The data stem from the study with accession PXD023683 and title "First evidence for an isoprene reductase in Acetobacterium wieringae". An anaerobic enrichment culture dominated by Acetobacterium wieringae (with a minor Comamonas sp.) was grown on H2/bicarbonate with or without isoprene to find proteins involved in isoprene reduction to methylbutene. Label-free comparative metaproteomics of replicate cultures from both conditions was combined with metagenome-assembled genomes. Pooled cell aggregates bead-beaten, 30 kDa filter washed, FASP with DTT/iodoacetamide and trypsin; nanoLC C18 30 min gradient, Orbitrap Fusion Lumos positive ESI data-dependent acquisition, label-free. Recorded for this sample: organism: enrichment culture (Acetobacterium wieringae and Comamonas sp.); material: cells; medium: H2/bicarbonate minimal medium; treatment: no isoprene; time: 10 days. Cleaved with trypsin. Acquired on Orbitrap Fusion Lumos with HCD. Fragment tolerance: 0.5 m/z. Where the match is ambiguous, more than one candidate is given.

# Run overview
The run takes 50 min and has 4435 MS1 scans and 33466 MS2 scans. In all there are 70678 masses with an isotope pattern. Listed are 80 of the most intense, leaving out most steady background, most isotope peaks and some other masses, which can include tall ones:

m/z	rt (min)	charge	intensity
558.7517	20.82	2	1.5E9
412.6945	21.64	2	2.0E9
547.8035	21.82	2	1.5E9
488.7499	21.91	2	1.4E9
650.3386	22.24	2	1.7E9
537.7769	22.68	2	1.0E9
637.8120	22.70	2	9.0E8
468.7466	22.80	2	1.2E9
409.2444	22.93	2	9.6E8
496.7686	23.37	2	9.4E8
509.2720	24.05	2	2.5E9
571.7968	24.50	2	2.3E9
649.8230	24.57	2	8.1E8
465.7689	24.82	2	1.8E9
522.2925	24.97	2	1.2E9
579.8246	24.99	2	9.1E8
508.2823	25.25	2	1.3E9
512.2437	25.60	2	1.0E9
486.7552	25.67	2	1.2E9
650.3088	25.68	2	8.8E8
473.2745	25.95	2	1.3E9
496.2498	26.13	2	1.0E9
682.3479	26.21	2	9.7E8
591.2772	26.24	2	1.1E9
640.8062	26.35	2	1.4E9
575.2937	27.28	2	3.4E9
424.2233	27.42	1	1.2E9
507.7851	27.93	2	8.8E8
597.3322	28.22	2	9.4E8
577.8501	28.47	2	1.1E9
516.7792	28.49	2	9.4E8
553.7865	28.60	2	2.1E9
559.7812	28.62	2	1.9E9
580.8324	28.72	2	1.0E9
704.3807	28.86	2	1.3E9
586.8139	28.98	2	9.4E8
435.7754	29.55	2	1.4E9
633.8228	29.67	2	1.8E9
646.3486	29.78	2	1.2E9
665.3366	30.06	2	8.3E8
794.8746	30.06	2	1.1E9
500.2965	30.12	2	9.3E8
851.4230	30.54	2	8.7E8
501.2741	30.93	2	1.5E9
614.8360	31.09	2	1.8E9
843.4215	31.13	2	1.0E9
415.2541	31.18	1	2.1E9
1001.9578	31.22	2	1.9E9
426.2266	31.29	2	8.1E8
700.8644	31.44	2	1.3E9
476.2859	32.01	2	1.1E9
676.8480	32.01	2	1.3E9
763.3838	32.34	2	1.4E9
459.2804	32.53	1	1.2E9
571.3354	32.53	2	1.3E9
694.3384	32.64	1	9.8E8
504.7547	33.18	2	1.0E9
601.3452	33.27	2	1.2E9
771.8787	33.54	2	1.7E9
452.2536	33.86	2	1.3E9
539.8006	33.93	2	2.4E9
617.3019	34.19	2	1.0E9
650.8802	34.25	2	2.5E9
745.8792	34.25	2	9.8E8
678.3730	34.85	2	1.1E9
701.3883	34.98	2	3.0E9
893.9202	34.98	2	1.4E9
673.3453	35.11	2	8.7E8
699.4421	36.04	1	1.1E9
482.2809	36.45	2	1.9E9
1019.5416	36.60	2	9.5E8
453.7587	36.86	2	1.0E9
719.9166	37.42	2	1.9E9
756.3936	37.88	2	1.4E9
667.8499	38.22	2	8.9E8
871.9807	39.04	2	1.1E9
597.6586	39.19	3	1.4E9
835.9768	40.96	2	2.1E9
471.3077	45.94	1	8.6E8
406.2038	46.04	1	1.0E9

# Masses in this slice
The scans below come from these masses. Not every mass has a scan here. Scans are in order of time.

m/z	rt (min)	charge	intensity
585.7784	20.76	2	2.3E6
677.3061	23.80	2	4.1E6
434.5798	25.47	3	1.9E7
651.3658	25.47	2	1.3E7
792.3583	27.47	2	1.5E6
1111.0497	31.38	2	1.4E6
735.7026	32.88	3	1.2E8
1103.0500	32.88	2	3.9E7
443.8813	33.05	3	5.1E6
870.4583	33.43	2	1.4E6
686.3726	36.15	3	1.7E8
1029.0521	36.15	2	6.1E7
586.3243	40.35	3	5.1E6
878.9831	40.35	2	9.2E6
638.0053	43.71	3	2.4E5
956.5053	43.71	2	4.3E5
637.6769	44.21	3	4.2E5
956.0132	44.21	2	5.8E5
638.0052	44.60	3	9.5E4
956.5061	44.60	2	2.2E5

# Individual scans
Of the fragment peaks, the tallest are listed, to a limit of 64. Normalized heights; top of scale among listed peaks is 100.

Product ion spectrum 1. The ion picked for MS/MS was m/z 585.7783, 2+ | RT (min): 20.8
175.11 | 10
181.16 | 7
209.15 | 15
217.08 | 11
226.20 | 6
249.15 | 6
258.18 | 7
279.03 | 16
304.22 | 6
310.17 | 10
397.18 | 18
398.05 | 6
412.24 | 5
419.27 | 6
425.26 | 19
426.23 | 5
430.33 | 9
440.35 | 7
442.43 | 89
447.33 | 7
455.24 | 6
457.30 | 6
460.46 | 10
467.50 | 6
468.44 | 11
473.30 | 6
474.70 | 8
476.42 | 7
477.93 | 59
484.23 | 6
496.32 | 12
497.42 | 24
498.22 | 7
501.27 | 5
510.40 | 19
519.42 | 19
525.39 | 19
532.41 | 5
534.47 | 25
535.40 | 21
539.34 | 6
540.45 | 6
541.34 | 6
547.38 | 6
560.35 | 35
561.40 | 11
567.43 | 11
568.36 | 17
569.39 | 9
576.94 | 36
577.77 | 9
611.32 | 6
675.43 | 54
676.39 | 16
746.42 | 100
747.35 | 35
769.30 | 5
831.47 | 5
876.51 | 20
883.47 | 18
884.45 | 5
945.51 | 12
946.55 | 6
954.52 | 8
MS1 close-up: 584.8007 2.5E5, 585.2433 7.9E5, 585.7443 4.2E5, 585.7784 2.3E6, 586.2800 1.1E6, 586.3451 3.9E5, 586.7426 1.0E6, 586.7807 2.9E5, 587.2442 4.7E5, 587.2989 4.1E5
Best candidate: TDAHADSAINR
Confidence in the match: confident, 99%
Competing matches: -
Peak labels: 175.11 [y1]; 473.30 [y4]; 560.35 [y5]; 675.43 [y6]; 746.42 [y7]; 883.47 [y8]; 442.43 [y8++]; 954.52 [y9]; 477.93 [y9++]; 217.08 [b2]; 425.26 [b4]; 496.32 [b5]; 611.32 [b6]; 769.30 [b8]; 455.24 [y4-H2O]; 397.18 [a4]; 576.94 [parent-H2O++]; 426.23 [b4 iso1]; 561.40 [y5 iso1]; 676.39 [y6 iso1]; 747.35 [y7 iso1]; 884.45 [y8 iso1]

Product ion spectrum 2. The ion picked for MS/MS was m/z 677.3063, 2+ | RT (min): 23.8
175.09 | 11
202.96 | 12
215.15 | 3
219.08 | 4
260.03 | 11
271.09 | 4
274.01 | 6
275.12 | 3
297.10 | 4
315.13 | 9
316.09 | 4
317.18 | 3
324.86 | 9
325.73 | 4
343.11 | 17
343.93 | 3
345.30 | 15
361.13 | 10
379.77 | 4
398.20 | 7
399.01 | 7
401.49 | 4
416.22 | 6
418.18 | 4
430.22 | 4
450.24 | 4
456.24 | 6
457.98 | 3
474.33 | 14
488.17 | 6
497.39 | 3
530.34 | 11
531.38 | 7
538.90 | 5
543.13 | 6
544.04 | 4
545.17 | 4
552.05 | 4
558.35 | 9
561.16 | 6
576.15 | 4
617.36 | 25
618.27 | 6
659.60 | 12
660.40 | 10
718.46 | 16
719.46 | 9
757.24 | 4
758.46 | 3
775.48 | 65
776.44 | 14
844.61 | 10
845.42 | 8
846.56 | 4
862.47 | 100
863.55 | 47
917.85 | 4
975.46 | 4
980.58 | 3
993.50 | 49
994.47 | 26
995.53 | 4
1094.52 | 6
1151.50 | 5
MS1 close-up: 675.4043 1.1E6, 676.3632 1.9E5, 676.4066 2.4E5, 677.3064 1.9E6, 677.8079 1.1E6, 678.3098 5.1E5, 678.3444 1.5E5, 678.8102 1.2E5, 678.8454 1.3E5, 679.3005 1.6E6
Best candidate: SN[Deamidated]GTMSGTSGQGLR
Confidence in the match: confident, 98%
Competing matches: -
Peak labels: 345.30 [y3]; 530.34 [y5]; 617.36 [y6]; 718.46 [y7]; 775.48 [y8]; 862.47 [y9]; 993.50 [y10]; 497.39 [y10++]; 1094.52 [y11]; 202.96 [b2]; 260.03 [b3]; 361.13 [b4]; 456.24 [y4-NH3]; 975.46 [y10-H2O]; 343.11 [b4-H2O]; 474.33 [b5-H2O]; 561.16 [b6-H2O]; 175.09 [a2 or y1]; 719.46 [y7 iso1]; 776.44 [y8 iso1]; 863.55 [y9 iso1]; 994.47 [y10 iso1]

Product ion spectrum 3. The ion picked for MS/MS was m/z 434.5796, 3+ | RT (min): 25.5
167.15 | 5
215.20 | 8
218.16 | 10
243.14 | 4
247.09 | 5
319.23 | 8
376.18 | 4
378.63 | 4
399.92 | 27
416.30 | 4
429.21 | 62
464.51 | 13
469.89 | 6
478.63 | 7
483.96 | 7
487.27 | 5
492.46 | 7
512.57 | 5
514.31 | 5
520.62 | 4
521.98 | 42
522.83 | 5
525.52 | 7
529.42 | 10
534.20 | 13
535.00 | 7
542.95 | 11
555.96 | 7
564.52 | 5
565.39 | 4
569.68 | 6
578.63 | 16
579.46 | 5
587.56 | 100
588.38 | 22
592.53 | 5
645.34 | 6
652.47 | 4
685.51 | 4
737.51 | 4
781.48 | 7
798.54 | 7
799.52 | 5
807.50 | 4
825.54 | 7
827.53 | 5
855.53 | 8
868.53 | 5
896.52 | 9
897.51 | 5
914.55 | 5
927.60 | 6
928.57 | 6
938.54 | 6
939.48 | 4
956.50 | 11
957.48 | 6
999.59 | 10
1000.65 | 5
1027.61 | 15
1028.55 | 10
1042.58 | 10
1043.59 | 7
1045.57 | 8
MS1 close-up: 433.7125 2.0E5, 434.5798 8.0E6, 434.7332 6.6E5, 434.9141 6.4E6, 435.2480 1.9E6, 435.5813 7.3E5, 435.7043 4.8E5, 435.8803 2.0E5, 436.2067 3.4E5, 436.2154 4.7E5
Best candidate: KMDEIRPITAK
Confidence in the match: confident, 99%
Competing matches: -
Peak labels: 218.16 [y2]; 319.23 [y3]; 529.42 [y5]; 685.51 [y6]; 798.54 [y7]; 399.92 [y7++]; 927.60 [y8]; 464.51 [y8++]; 1042.58 [y9]; 521.98 [y9++]; 587.56 [y10++]; 492.46 [b8++]; 542.95 [b9++]; 243.14 [b2-NH3]; 487.27 [b4-NH3]; 534.20 [b9-H2O++ or b9-NH3++]; 578.63 [b10++ or y10-H2O++]; 1043.59 [y9 iso1]

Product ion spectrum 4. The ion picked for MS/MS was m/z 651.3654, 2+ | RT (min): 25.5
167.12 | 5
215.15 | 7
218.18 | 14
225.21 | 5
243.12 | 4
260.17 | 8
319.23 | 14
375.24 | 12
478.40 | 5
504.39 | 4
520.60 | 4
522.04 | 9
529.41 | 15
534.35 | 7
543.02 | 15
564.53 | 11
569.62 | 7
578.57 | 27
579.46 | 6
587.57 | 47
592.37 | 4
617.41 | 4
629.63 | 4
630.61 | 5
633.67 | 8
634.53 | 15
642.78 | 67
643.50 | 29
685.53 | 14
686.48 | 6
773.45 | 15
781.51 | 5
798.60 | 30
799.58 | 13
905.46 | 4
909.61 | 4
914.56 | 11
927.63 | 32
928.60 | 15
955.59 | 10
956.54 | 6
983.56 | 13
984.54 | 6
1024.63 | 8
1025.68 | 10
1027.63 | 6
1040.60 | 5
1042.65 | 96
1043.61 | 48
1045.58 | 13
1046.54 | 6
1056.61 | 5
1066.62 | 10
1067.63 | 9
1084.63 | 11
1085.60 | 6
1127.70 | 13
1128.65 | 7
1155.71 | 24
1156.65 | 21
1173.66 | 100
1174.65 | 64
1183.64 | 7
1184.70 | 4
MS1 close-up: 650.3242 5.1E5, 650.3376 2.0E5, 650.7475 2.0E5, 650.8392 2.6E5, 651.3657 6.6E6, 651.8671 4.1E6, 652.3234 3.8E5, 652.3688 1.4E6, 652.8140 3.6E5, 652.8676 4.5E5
Same neutral mass as scan 3, at another charge and at about the same time. The peaks in common include scan 3's y3, y5, y6, y7, y8, y9, y9++ and y10++.
Best candidate: KMDEIRPITAK
Confidence in the match: confident, 99%
Competing matches: -
Peak labels: 218.18 [y2]; 319.23 [y3]; 529.41 [y5]; 685.53 [y6]; 798.60 [y7]; 927.63 [y8]; 1042.65 [y9]; 522.04 [y9++]; 1173.66 [y10]; 587.57 [y10++]; 260.17 [b2]; 375.24 [b3]; 504.39 [b4]; 617.41 [b5]; 773.45 [b6]; 983.56 [b8]; 1084.63 [b9]; 543.02 [b9++]; 1155.71 [b10]; 781.51 [y7-NH3]; 909.61 [y8-H2O]; 1024.63 [y9-H2O]; 1025.68 [y9-NH3]; 243.12 [b2-NH3]; 1066.62 [b9-H2O]; 955.59 [a8]; 1056.61 [a9]; 1127.70 [a10]; 578.57 [b10++ or y10-H2O++]; 642.78 [parent-H2O++]; 686.48 [y6 iso1]; 799.58 [y7 iso1]; 928.60 [y8 iso1]; 984.54 [b8 iso1]; 1043.61 [y9 iso1]; 1085.60 [b9 iso1]; 1174.65 [y10 iso1]

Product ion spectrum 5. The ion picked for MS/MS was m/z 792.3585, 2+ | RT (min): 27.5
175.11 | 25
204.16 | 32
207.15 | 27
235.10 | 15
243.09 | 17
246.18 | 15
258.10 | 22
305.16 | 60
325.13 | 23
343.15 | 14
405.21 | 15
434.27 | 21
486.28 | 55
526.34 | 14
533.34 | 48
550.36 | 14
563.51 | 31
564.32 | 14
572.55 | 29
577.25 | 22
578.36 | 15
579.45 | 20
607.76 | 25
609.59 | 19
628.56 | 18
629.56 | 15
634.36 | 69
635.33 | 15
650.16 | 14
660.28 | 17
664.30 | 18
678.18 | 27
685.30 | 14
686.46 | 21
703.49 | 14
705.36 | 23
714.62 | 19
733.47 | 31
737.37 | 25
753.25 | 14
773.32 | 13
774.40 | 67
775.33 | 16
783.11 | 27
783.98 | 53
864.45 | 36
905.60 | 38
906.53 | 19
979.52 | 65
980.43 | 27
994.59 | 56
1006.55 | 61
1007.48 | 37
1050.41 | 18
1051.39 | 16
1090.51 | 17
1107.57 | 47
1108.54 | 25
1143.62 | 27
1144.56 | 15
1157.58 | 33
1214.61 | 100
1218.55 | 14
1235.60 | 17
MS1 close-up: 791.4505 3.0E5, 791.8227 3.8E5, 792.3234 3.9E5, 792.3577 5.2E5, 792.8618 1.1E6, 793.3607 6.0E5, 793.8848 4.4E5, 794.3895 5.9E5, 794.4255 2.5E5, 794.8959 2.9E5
Best candidate: SFNQQDMVTQTER
Confidence in the match: confident, 99%
Competing matches: -
Peak labels: 175.11 [y1]; 405.21 [y3]; 533.34 [y4]; 634.36 [y5]; 733.47 [y6]; 864.45 [y7]; 979.52 [y8]; 1107.57 [y9]; 1235.60 [y10]; 235.10 [b2]; 1090.51 [y9-NH3]; 1218.55 [y10-NH3]; 207.15 [a2]; 577.25 [a5]; 635.33 [y5 iso1]; 980.43 [y8 iso1]; 1108.54 [y9 iso1]

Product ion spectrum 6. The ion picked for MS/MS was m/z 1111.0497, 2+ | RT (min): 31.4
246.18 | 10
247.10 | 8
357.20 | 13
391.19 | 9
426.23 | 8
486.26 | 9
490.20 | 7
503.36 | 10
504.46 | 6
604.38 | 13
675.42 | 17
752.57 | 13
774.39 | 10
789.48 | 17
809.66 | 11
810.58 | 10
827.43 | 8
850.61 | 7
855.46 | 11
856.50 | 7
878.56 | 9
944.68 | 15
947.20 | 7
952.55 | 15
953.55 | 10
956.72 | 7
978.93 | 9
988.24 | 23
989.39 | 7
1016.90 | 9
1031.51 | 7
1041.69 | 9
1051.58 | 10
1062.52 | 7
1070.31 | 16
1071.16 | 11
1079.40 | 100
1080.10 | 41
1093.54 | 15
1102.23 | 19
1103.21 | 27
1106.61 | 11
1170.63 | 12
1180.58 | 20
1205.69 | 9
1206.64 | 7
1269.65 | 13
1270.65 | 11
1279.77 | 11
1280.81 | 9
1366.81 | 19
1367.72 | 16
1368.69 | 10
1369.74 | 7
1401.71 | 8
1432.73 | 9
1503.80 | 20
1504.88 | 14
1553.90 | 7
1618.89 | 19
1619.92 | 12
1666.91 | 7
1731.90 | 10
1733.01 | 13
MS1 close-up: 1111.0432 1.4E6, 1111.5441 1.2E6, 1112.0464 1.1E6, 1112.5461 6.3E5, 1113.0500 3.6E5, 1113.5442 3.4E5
Best candidate: VM[Oxidation]SGVLDHSVEVYNATQEVK
Confidence in the match: fairly confident, 90%
Competing matches: -
Peak labels: 246.18 [y2]; 503.36 [y4]; 604.38 [y5]; 675.42 [y6]; 789.48 [y7]; 952.55 [y8]; 1051.58 [y9]; 1180.58 [y10]; 1279.77 [y11]; 1366.81 [y12]; 1503.80 [y13]; 752.57 [y13++]; 1618.89 [y14]; 1731.90 [y15]; 944.68 [y17++]; 988.24 [y18++]; 391.19 [b4]; 490.20 [b5]; 855.46 [b8]; 1041.69 [b10]; 1170.63 [b11]; 1269.65 [b12]; 1432.73 [b13]; 357.20 [y3-H2O]; 486.26 [y4-NH3]; 827.43 [a8]; 1102.23 [parent-H2O++]; 856.50 [b8 iso1]; 953.55 [y8 iso1]; 1270.65 [b12 iso1]; 1280.81 [y11 iso1]; 1367.72 [y12 iso1]; 1504.88 [y13 iso1]; 1619.92 [y14 iso1]; 1733.01 [y15 iso1]

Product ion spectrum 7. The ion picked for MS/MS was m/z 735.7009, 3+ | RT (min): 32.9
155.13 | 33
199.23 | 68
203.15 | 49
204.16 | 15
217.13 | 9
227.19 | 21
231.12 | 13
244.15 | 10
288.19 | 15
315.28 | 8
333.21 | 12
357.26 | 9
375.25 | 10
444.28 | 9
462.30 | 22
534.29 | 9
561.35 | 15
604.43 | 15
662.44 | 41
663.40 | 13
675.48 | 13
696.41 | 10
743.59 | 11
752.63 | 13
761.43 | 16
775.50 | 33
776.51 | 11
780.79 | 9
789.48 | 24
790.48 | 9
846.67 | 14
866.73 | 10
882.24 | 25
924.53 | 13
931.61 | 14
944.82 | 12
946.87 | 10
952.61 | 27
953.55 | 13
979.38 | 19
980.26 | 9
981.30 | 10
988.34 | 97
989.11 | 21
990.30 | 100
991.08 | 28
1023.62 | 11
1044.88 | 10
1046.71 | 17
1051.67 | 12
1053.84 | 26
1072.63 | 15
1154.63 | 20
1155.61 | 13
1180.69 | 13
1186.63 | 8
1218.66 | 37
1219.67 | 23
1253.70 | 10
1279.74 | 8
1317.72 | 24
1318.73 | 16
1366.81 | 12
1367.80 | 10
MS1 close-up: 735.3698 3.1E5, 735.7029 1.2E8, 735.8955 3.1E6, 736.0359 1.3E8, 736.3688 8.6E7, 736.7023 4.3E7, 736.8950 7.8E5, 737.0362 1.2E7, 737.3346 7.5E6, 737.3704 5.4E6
Relative to scan 6, this peptide measures about 16.00 Da lighter. Shared peaks include that scan's y8, y9, y10, y11, y12, y13++, y17++ and y18++. Shifted by that mass: that scan's b11 to 1154.63, b12 to 1253.70.
Best candidate: VMSGVLDHSVEVYNATQEVK
Confidence in the match: confident, 99%
Competing matches: -
Peak labels: 604.43 [y5]; 675.48 [y6]; 789.48 [y7]; 952.61 [y8]; 1051.67 [y9]; 1180.69 [y10]; 1279.74 [y11]; 1366.81 [y12]; 752.63 [y13++]; 866.73 [y15++]; 944.82 [y17++]; 988.34 [y18++]; 1053.84 [y19++]; 231.12 [b2]; 1154.63 [b11]; 1253.70 [b12]; 743.59 [y13-H2O++]; 203.15 [a2]; 357.26 [b4-H2O or y3-H2O]; 375.25 [y3 or b4]; 790.48 [y7 iso1]; 953.55 [y8 iso1]; 1155.61 [b11 iso1]; 1367.80 [y12 iso1]

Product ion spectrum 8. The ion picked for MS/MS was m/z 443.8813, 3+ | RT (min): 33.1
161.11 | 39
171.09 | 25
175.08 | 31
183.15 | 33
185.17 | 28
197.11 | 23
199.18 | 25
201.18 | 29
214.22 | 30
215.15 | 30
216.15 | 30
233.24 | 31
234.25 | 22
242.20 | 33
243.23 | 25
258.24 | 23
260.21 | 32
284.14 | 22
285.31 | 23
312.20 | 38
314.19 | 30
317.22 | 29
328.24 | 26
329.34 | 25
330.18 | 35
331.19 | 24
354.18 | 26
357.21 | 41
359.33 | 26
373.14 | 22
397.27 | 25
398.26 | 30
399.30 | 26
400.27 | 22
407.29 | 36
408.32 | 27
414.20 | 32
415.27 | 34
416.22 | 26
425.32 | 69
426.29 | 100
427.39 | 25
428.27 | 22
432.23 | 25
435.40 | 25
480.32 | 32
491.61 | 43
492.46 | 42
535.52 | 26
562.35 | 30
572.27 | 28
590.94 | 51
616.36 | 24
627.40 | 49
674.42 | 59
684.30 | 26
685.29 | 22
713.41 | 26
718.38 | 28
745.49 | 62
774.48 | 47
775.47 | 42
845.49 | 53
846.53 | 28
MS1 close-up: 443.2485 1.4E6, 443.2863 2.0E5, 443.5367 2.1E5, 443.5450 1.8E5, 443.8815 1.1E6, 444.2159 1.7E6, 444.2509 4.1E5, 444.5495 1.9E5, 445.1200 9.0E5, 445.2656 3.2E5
Best candidate: MESHAFFYGLK
Confidence in the match: fairly confident, 95%
Competing matches: -
Peak labels: 260.21 [y2]; 317.22 [y3]; 480.32 [y4]; 627.40 [y5]; 314.19 [y5++]; 774.48 [y6]; 845.49 [y7]; 491.61 [y8++]; 535.52 [y9++]; 242.20 [y2-H2O]; 330.18 [b3-H2O]; 846.53 [y7 iso1]

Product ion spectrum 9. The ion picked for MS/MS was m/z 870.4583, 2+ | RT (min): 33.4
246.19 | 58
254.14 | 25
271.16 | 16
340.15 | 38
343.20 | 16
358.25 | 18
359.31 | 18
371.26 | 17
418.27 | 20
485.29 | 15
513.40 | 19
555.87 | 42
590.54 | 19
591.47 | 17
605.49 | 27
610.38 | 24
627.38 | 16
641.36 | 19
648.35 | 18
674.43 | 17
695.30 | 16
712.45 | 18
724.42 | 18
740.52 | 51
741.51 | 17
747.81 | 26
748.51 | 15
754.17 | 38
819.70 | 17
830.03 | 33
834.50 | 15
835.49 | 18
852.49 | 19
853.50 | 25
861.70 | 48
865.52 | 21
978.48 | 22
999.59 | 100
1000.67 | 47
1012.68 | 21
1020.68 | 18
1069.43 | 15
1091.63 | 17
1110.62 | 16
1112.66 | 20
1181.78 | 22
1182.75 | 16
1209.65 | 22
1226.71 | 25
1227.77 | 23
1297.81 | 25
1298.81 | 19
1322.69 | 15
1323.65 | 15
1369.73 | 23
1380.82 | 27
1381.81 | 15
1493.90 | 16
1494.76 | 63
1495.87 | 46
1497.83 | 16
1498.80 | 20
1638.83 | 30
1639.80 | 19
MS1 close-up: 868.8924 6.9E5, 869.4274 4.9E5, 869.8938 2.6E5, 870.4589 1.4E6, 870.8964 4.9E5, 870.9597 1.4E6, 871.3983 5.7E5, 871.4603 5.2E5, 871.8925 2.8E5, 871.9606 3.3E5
Best candidate: PRPNETAVMNVIGDVK
Confidence in the match: tentative, 50%
Competing matches: -
Peak labels: 246.19 [y2]; 418.27 [y4]; 254.14 [b2]; 695.30 [b6]; 865.52 [b8]; 1110.62 [b10]; 555.87 [b10++]; 1209.65 [b11]; 605.49 [b11++]; 1322.69 [b12]; 1494.76 [b14]; 343.20 [y3-H2O]; 513.40 [y5-H2O]; 748.51 [b7-H2O]; 978.48 [b9-H2O]; 861.70 [parent-H2O++]; 1323.65 [b12 iso1]; 1495.87 [b14 iso1]

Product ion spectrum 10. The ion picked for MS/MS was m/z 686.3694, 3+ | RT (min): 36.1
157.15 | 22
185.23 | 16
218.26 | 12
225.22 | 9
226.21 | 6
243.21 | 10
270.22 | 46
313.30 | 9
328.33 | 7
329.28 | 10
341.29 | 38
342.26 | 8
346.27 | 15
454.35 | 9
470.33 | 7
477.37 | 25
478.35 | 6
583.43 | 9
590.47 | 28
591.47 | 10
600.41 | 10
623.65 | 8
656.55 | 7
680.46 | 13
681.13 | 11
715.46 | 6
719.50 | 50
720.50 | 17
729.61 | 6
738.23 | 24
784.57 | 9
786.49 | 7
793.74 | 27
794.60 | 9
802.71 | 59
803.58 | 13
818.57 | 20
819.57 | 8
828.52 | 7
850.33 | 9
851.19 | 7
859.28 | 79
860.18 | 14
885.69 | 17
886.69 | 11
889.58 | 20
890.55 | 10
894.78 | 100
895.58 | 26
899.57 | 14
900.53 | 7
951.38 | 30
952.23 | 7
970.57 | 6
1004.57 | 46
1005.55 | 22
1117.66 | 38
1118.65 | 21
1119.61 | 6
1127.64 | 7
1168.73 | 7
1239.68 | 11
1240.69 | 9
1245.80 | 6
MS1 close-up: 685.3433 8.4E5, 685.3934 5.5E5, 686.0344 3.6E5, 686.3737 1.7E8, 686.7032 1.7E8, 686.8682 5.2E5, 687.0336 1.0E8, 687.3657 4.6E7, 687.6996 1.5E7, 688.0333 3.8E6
Best candidate: GVIAIEDNKLDAVELMQAK
Confidence in the match: confident, 99%
Competing matches: -
Peak labels: 218.26 [y2]; 346.27 [y3]; 477.37 [y4]; 590.47 [y5]; 719.50 [y6]; 818.57 [y7]; 889.58 [y8]; 1004.57 [y9]; 1117.66 [y10]; 1245.80 [y11]; 623.65 [y11++]; 738.23 [y13++]; 802.71 [y14++]; 859.28 [y15++]; 894.78 [y16++]; 951.38 [y17++]; 157.15 [b2]; 270.22 [b3]; 341.29 [b4]; 454.35 [b5]; 583.43 [b6]; 1168.73 [b11]; 1239.68 [b12]; 328.33 [y3-H2O]; 329.28 [y3-NH3]; 885.69 [y16-H2O++]; 313.30 [a4]; 478.35 [y4 iso1]; 591.47 [y5 iso1]; 720.50 [y6 iso1]; 819.57 [y7 iso1]; 890.55 [y8 iso1]; 1005.55 [y9 iso1]; 1118.65 [y10 iso1]; 1240.69 [b12 iso1]

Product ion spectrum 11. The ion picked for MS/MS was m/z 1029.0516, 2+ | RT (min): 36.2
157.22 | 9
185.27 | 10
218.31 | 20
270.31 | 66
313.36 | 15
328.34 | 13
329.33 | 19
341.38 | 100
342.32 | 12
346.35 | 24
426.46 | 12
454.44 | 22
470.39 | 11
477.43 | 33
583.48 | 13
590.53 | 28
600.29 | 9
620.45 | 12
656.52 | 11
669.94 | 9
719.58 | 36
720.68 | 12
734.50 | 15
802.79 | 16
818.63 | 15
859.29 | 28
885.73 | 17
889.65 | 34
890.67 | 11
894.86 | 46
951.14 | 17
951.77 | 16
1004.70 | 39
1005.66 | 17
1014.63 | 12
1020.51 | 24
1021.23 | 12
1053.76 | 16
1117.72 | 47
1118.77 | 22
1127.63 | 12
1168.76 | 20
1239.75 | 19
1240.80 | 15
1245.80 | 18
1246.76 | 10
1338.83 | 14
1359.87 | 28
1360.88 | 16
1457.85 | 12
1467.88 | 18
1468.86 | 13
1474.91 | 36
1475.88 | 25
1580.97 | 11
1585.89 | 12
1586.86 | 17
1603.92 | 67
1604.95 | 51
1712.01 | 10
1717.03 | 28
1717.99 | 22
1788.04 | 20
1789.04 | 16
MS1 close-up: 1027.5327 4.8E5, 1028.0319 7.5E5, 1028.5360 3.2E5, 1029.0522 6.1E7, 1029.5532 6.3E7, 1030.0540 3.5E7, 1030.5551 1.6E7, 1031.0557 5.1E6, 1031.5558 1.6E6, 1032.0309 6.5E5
The same neutral mass as scan 10, at another charge and at about the same time. Shared peaks include scan 10's y8, y9, y10, y11, y14++, y15++, y16++ and y17++.
Best candidate: GVIAIEDNKLDAVELMQAK
Confidence in the match: confident, 99%
Competing matches: -
Peak labels: 218.31 [y2]; 346.35 [y3]; 477.43 [y4]; 590.53 [y5]; 719.58 [y6]; 818.63 [y7]; 889.65 [y8]; 1004.70 [y9]; 1117.72 [y10]; 1245.80 [y11]; 1359.87 [y12]; 1474.91 [y13]; 1603.92 [y14]; 802.79 [y14++]; 1717.03 [y15]; 859.29 [y15++]; 1788.04 [y16]; 894.86 [y16++]; 951.14 [y17++]; 157.22 [b2]; 270.31 [b3]; 341.38 [b4]; 454.44 [b5]; 583.48 [b6]; 1053.76 [b10]; 1168.76 [b11]; 1239.75 [b12]; 620.45 [b12++]; 1338.83 [b13]; 1467.88 [b14]; 734.50 [b14++]; 1580.97 [b15]; 1712.01 [b16]; 328.34 [y3-H2O]; 329.33 [y3-NH3]; 1457.85 [y13-NH3]; 1585.89 [y14-H2O]; 1586.86 [y14-NH3]; 885.73 [y16-H2O++]; 313.36 [a4]; 426.46 [a5]; 1020.51 [parent-H2O++]; 720.68 [y6 iso1]; 890.67 [y8 iso1]; 1005.66 [y9 iso1]; 1118.77 [y10 iso1]; 1240.80 [b12 iso1]; 1246.76 [y11 iso1]; 1360.88 [y12 iso1]; 1468.86 [b14 iso1]; 1475.88 [y13 iso1]; 1604.95 [y14 iso1]; 1717.99 [y15 iso1]; 1789.04 [y16 iso1]

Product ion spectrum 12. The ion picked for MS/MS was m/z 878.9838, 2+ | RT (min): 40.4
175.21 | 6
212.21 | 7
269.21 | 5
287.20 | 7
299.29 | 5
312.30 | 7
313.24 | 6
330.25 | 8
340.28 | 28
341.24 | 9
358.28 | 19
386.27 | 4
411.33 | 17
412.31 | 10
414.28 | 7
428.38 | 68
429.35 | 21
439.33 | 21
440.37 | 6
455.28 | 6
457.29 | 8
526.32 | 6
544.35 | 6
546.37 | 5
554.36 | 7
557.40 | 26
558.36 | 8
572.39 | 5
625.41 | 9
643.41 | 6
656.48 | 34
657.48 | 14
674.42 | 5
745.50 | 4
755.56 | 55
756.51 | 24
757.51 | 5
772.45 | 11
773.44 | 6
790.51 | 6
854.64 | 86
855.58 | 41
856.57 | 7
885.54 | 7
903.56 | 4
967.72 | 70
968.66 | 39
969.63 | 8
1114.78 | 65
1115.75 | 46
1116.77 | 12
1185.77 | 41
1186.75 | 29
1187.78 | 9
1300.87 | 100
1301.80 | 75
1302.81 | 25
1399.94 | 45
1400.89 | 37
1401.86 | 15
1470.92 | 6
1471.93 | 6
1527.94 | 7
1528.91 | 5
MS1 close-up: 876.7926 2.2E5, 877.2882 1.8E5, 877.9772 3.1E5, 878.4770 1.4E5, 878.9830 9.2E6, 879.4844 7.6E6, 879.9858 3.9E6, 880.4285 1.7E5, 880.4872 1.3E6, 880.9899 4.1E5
Best candidate: GTAGAVDAFIVVVEPGVR
Confidence in the match: confident, 99%
Competing matches: -
Peak labels: 175.21 [y1]; 428.38 [y4]; 557.40 [y5]; 656.48 [y6]; 755.56 [y7]; 854.64 [y8]; 967.72 [y9]; 1114.78 [y10]; 1185.77 [y11]; 1300.87 [y12]; 1399.94 [y13]; 1470.92 [y14]; 1527.94 [y15]; 287.20 [b4]; 358.28 [b5]; 457.29 [b6]; 572.39 [b7]; 643.41 [b8]; 790.51 [b9]; 903.56 [b10]; 411.33 [y4-NH3]; 212.21 [b3-H2O]; 269.21 [b4-H2O]; 340.28 [b5-H2O]; 439.33 [b6-H2O]; 554.36 [b7-H2O]; 625.41 [b8-H2O]; 772.45 [b9-H2O]; 885.54 [b10-H2O]; 330.25 [a5]; 544.35 [a7]; 558.36 [y5 iso1]; 657.48 [y6 iso1]; 756.51 [y7 iso1]; 773.44 [b9-H2O iso1]; 855.58 [y8 iso1]; 968.66 [y9 iso1]; 1115.75 [y10 iso1]; 1186.75 [y11 iso1]; 1301.80 [y12 iso1]; 1400.89 [y13 iso1]; 1471.93 [y14 iso1]; 1528.91 [y15 iso1]

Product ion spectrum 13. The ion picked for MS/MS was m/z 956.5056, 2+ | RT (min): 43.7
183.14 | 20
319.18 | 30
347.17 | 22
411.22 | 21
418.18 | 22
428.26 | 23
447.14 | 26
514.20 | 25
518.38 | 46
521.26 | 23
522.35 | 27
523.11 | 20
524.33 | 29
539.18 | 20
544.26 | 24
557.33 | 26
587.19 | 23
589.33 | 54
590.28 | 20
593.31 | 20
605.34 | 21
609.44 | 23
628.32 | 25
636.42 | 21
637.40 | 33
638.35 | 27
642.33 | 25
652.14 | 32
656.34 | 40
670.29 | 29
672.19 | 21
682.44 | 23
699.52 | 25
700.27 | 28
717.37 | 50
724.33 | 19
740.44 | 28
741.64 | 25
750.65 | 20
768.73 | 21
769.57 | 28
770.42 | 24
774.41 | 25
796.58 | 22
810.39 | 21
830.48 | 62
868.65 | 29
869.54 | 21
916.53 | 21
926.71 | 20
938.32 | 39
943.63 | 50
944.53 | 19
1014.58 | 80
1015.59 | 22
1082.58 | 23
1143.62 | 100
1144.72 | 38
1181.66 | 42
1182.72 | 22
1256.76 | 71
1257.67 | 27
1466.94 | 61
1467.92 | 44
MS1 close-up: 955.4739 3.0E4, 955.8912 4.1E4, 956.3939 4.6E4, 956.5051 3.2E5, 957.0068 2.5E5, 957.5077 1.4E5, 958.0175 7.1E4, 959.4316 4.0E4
Best candidate: VSGDSPIIEALIQAAQN[Deamidated]GK
Confidence in the match: fairly confident, 95%
Competing matches: -
Peak labels: 319.18 [y3]; 447.14 [y4]; 518.38 [y5]; 589.33 [y6]; 717.37 [y7]; 830.48 [y8]; 943.63 [y9]; 1014.58 [y10]; 1143.62 [y11]; 1256.76 [y12]; 1466.94 [y14]; 656.34 [b7]; 769.57 [b8]; 1082.58 [b11]; 700.27 [y7-NH3]; 428.26 [b5-H2O]; 418.18 [a5]; 628.32 [a7]; 590.28 [y6 iso1]; 944.53 [y9 iso1]; 1015.59 [y10 iso1]; 1144.72 [y11 iso1]; 1257.67 [y12 iso1]; 1467.92 [y14 iso1]

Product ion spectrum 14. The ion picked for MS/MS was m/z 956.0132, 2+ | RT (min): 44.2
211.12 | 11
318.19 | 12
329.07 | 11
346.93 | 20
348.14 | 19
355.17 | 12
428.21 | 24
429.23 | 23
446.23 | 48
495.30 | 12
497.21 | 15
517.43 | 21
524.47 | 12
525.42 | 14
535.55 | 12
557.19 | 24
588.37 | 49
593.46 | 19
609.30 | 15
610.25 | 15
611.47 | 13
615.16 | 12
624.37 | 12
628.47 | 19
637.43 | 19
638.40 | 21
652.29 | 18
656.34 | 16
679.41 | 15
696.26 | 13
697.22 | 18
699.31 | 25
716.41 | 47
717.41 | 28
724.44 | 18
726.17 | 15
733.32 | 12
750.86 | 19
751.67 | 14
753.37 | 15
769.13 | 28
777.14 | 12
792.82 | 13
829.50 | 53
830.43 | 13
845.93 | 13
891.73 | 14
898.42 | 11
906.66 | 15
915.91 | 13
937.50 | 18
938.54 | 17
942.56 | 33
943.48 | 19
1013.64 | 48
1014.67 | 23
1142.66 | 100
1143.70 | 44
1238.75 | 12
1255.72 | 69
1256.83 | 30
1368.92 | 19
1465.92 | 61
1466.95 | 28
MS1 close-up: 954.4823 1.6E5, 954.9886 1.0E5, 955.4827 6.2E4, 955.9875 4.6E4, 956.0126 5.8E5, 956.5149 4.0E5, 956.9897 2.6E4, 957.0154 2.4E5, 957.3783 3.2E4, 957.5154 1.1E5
Best candidate: VSGDSPIIEALIQAAQNGK
Confidence in the match: confident, 99%
Competing matches: -
Peak labels: 318.19 [y3]; 517.43 [y5]; 588.37 [y6]; 716.41 [y7]; 829.50 [y8]; 942.56 [y9]; 1013.64 [y10]; 1142.66 [y11]; 1255.72 [y12]; 1368.92 [y13]; 1465.92 [y14]; 777.14 [y15++]; 906.66 [y18++]; 656.34 [b7]; 898.42 [b9]; 1238.75 [y12-NH3]; 428.21 [b5-H2O]; 638.40 [b7-H2O]; 446.23 [y4 or b5]; 628.47 [y12++ or a7]; 717.41 [y7 iso1]; 830.43 [y8 iso1]; 943.48 [y9 iso1]; 1014.67 [y10 iso1]; 1143.70 [y11 iso1]; 1256.83 [y12 iso1]; 1466.95 [y14 iso1]

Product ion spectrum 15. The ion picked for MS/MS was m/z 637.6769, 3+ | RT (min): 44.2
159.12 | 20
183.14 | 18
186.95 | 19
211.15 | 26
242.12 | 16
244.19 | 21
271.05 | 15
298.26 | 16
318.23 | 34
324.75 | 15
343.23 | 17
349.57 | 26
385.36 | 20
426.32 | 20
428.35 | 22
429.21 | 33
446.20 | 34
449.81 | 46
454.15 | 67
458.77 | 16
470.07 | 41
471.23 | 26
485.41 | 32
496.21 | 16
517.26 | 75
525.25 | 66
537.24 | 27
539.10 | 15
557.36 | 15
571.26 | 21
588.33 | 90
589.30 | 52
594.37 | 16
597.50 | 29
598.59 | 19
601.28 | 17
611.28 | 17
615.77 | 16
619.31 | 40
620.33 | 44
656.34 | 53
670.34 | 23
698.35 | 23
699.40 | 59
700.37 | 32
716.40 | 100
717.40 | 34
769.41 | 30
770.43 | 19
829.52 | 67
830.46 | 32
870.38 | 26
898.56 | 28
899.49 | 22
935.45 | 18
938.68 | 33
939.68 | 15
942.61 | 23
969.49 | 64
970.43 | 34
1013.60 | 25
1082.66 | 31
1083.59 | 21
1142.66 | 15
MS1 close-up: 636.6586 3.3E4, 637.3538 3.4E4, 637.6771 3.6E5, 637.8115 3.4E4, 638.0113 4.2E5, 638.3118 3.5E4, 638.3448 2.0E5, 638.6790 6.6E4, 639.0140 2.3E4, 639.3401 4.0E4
The same neutral mass as scan 14, at another charge and at about the same time. Recurring here: scan 14's y3, y5, y6, y7, y8, y9, y10 and y11.
Best candidate: VSGDSPIIEALIQAAQNGK
Confidence in the match: confident, 99%
Competing matches: -
Peak labels: 318.23 [y3]; 517.26 [y5]; 588.33 [y6]; 716.40 [y7]; 829.52 [y8]; 942.61 [y9]; 1013.60 [y10]; 1142.66 [y11]; 244.19 [b3]; 656.34 [b7]; 769.41 [b8]; 385.36 [b8++]; 898.56 [b9]; 449.81 [b9++]; 969.49 [b10]; 485.41 [b10++]; 1082.66 [b11]; 571.26 [y6-NH3]; 699.40 [y7-NH3]; 525.25 [b6-H2O]; 159.12 [a2]; 446.20 [b5 or y4]; 698.35 [y7-H2O or b14++]; 700.37 [y7-NH3 iso1]; 717.40 [y7 iso1]; 770.43 [b8 iso1]; 830.46 [y8 iso1]; 970.43 [b10 iso1]; 1083.59 [b11 iso1]

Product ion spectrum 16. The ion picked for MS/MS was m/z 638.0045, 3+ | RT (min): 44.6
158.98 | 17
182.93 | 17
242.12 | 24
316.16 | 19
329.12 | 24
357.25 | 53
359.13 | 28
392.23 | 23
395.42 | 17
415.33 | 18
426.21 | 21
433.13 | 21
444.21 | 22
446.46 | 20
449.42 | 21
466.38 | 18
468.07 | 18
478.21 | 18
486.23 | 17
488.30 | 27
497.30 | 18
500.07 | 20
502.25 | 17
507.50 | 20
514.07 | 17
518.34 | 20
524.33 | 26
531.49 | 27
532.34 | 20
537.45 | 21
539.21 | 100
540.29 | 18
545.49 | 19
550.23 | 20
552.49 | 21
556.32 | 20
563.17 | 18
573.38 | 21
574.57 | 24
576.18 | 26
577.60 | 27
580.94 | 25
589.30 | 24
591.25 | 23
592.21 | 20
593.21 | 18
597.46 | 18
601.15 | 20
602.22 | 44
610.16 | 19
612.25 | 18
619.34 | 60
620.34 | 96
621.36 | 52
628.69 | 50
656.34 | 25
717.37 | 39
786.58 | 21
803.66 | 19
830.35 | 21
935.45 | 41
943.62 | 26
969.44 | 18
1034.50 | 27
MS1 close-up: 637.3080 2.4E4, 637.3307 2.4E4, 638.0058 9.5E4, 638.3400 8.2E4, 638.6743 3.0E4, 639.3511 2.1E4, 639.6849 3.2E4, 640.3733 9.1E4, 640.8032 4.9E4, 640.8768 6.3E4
The same neutral mass as scan 13, in a different charge state. Shared peaks include that scan's b7, y5, y6, y7, y8 and y9.
Best candidate: VSGDSPIIEALIQAAQN[Deamidated]GK
Confidence in the match: fairly confident, 90%
Competing matches: VSGDSPIIEALIQAAQ[Deamidated]NGK (doubtful, 5%)
Same sequence; the site is what is uncertain.
Peak labels (top candidate): 518.34 [y5]; 589.30 [y6]; 717.37 [y7]; 830.35 [y8]; 943.62 [y9]; 628.69 [y12++]; 359.13 [b4]; 656.34 [b7]; 969.44 [b10]

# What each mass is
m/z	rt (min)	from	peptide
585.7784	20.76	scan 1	TDAHADSAINR
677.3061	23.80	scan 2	SN[Deamidated]GTMSGTSGQGLR
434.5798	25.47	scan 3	KMDEIRPITAK
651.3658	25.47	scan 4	KMDEIRPITAK
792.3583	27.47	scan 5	SFNQQDMVTQTER
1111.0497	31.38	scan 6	VM[Oxidation]SGVLDHSVEVYNATQEVK
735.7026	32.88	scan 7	VMSGVLDHSVEVYNATQEVK
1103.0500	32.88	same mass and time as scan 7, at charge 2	VMSGVLDHSVEVYNATQEVK
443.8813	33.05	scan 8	MESHAFFYGLK
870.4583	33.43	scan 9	PRPNETAVMNVIGDVK (only a guess)
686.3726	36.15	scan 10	GVIAIEDNKLDAVELMQAK
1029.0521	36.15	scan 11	GVIAIEDNKLDAVELMQAK
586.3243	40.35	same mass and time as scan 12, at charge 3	GTAGAVDAFIVVVEPGVR
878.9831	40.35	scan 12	GTAGAVDAFIVVVEPGVR
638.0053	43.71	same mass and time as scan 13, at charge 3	VSGDSPIIEALIQAAQN[Deamidated]GK
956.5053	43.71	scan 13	VSGDSPIIEALIQAAQN[Deamidated]GK
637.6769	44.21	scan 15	VSGDSPIIEALIQAAQNGK
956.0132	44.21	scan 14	VSGDSPIIEALIQAAQNGK
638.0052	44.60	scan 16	VSGDSPIIEALIQAAQN[Deamidated]GK (site uncertain)
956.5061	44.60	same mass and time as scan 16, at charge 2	VSGDSPIIEALIQAAQN[Deamidated]GK (site uncertain)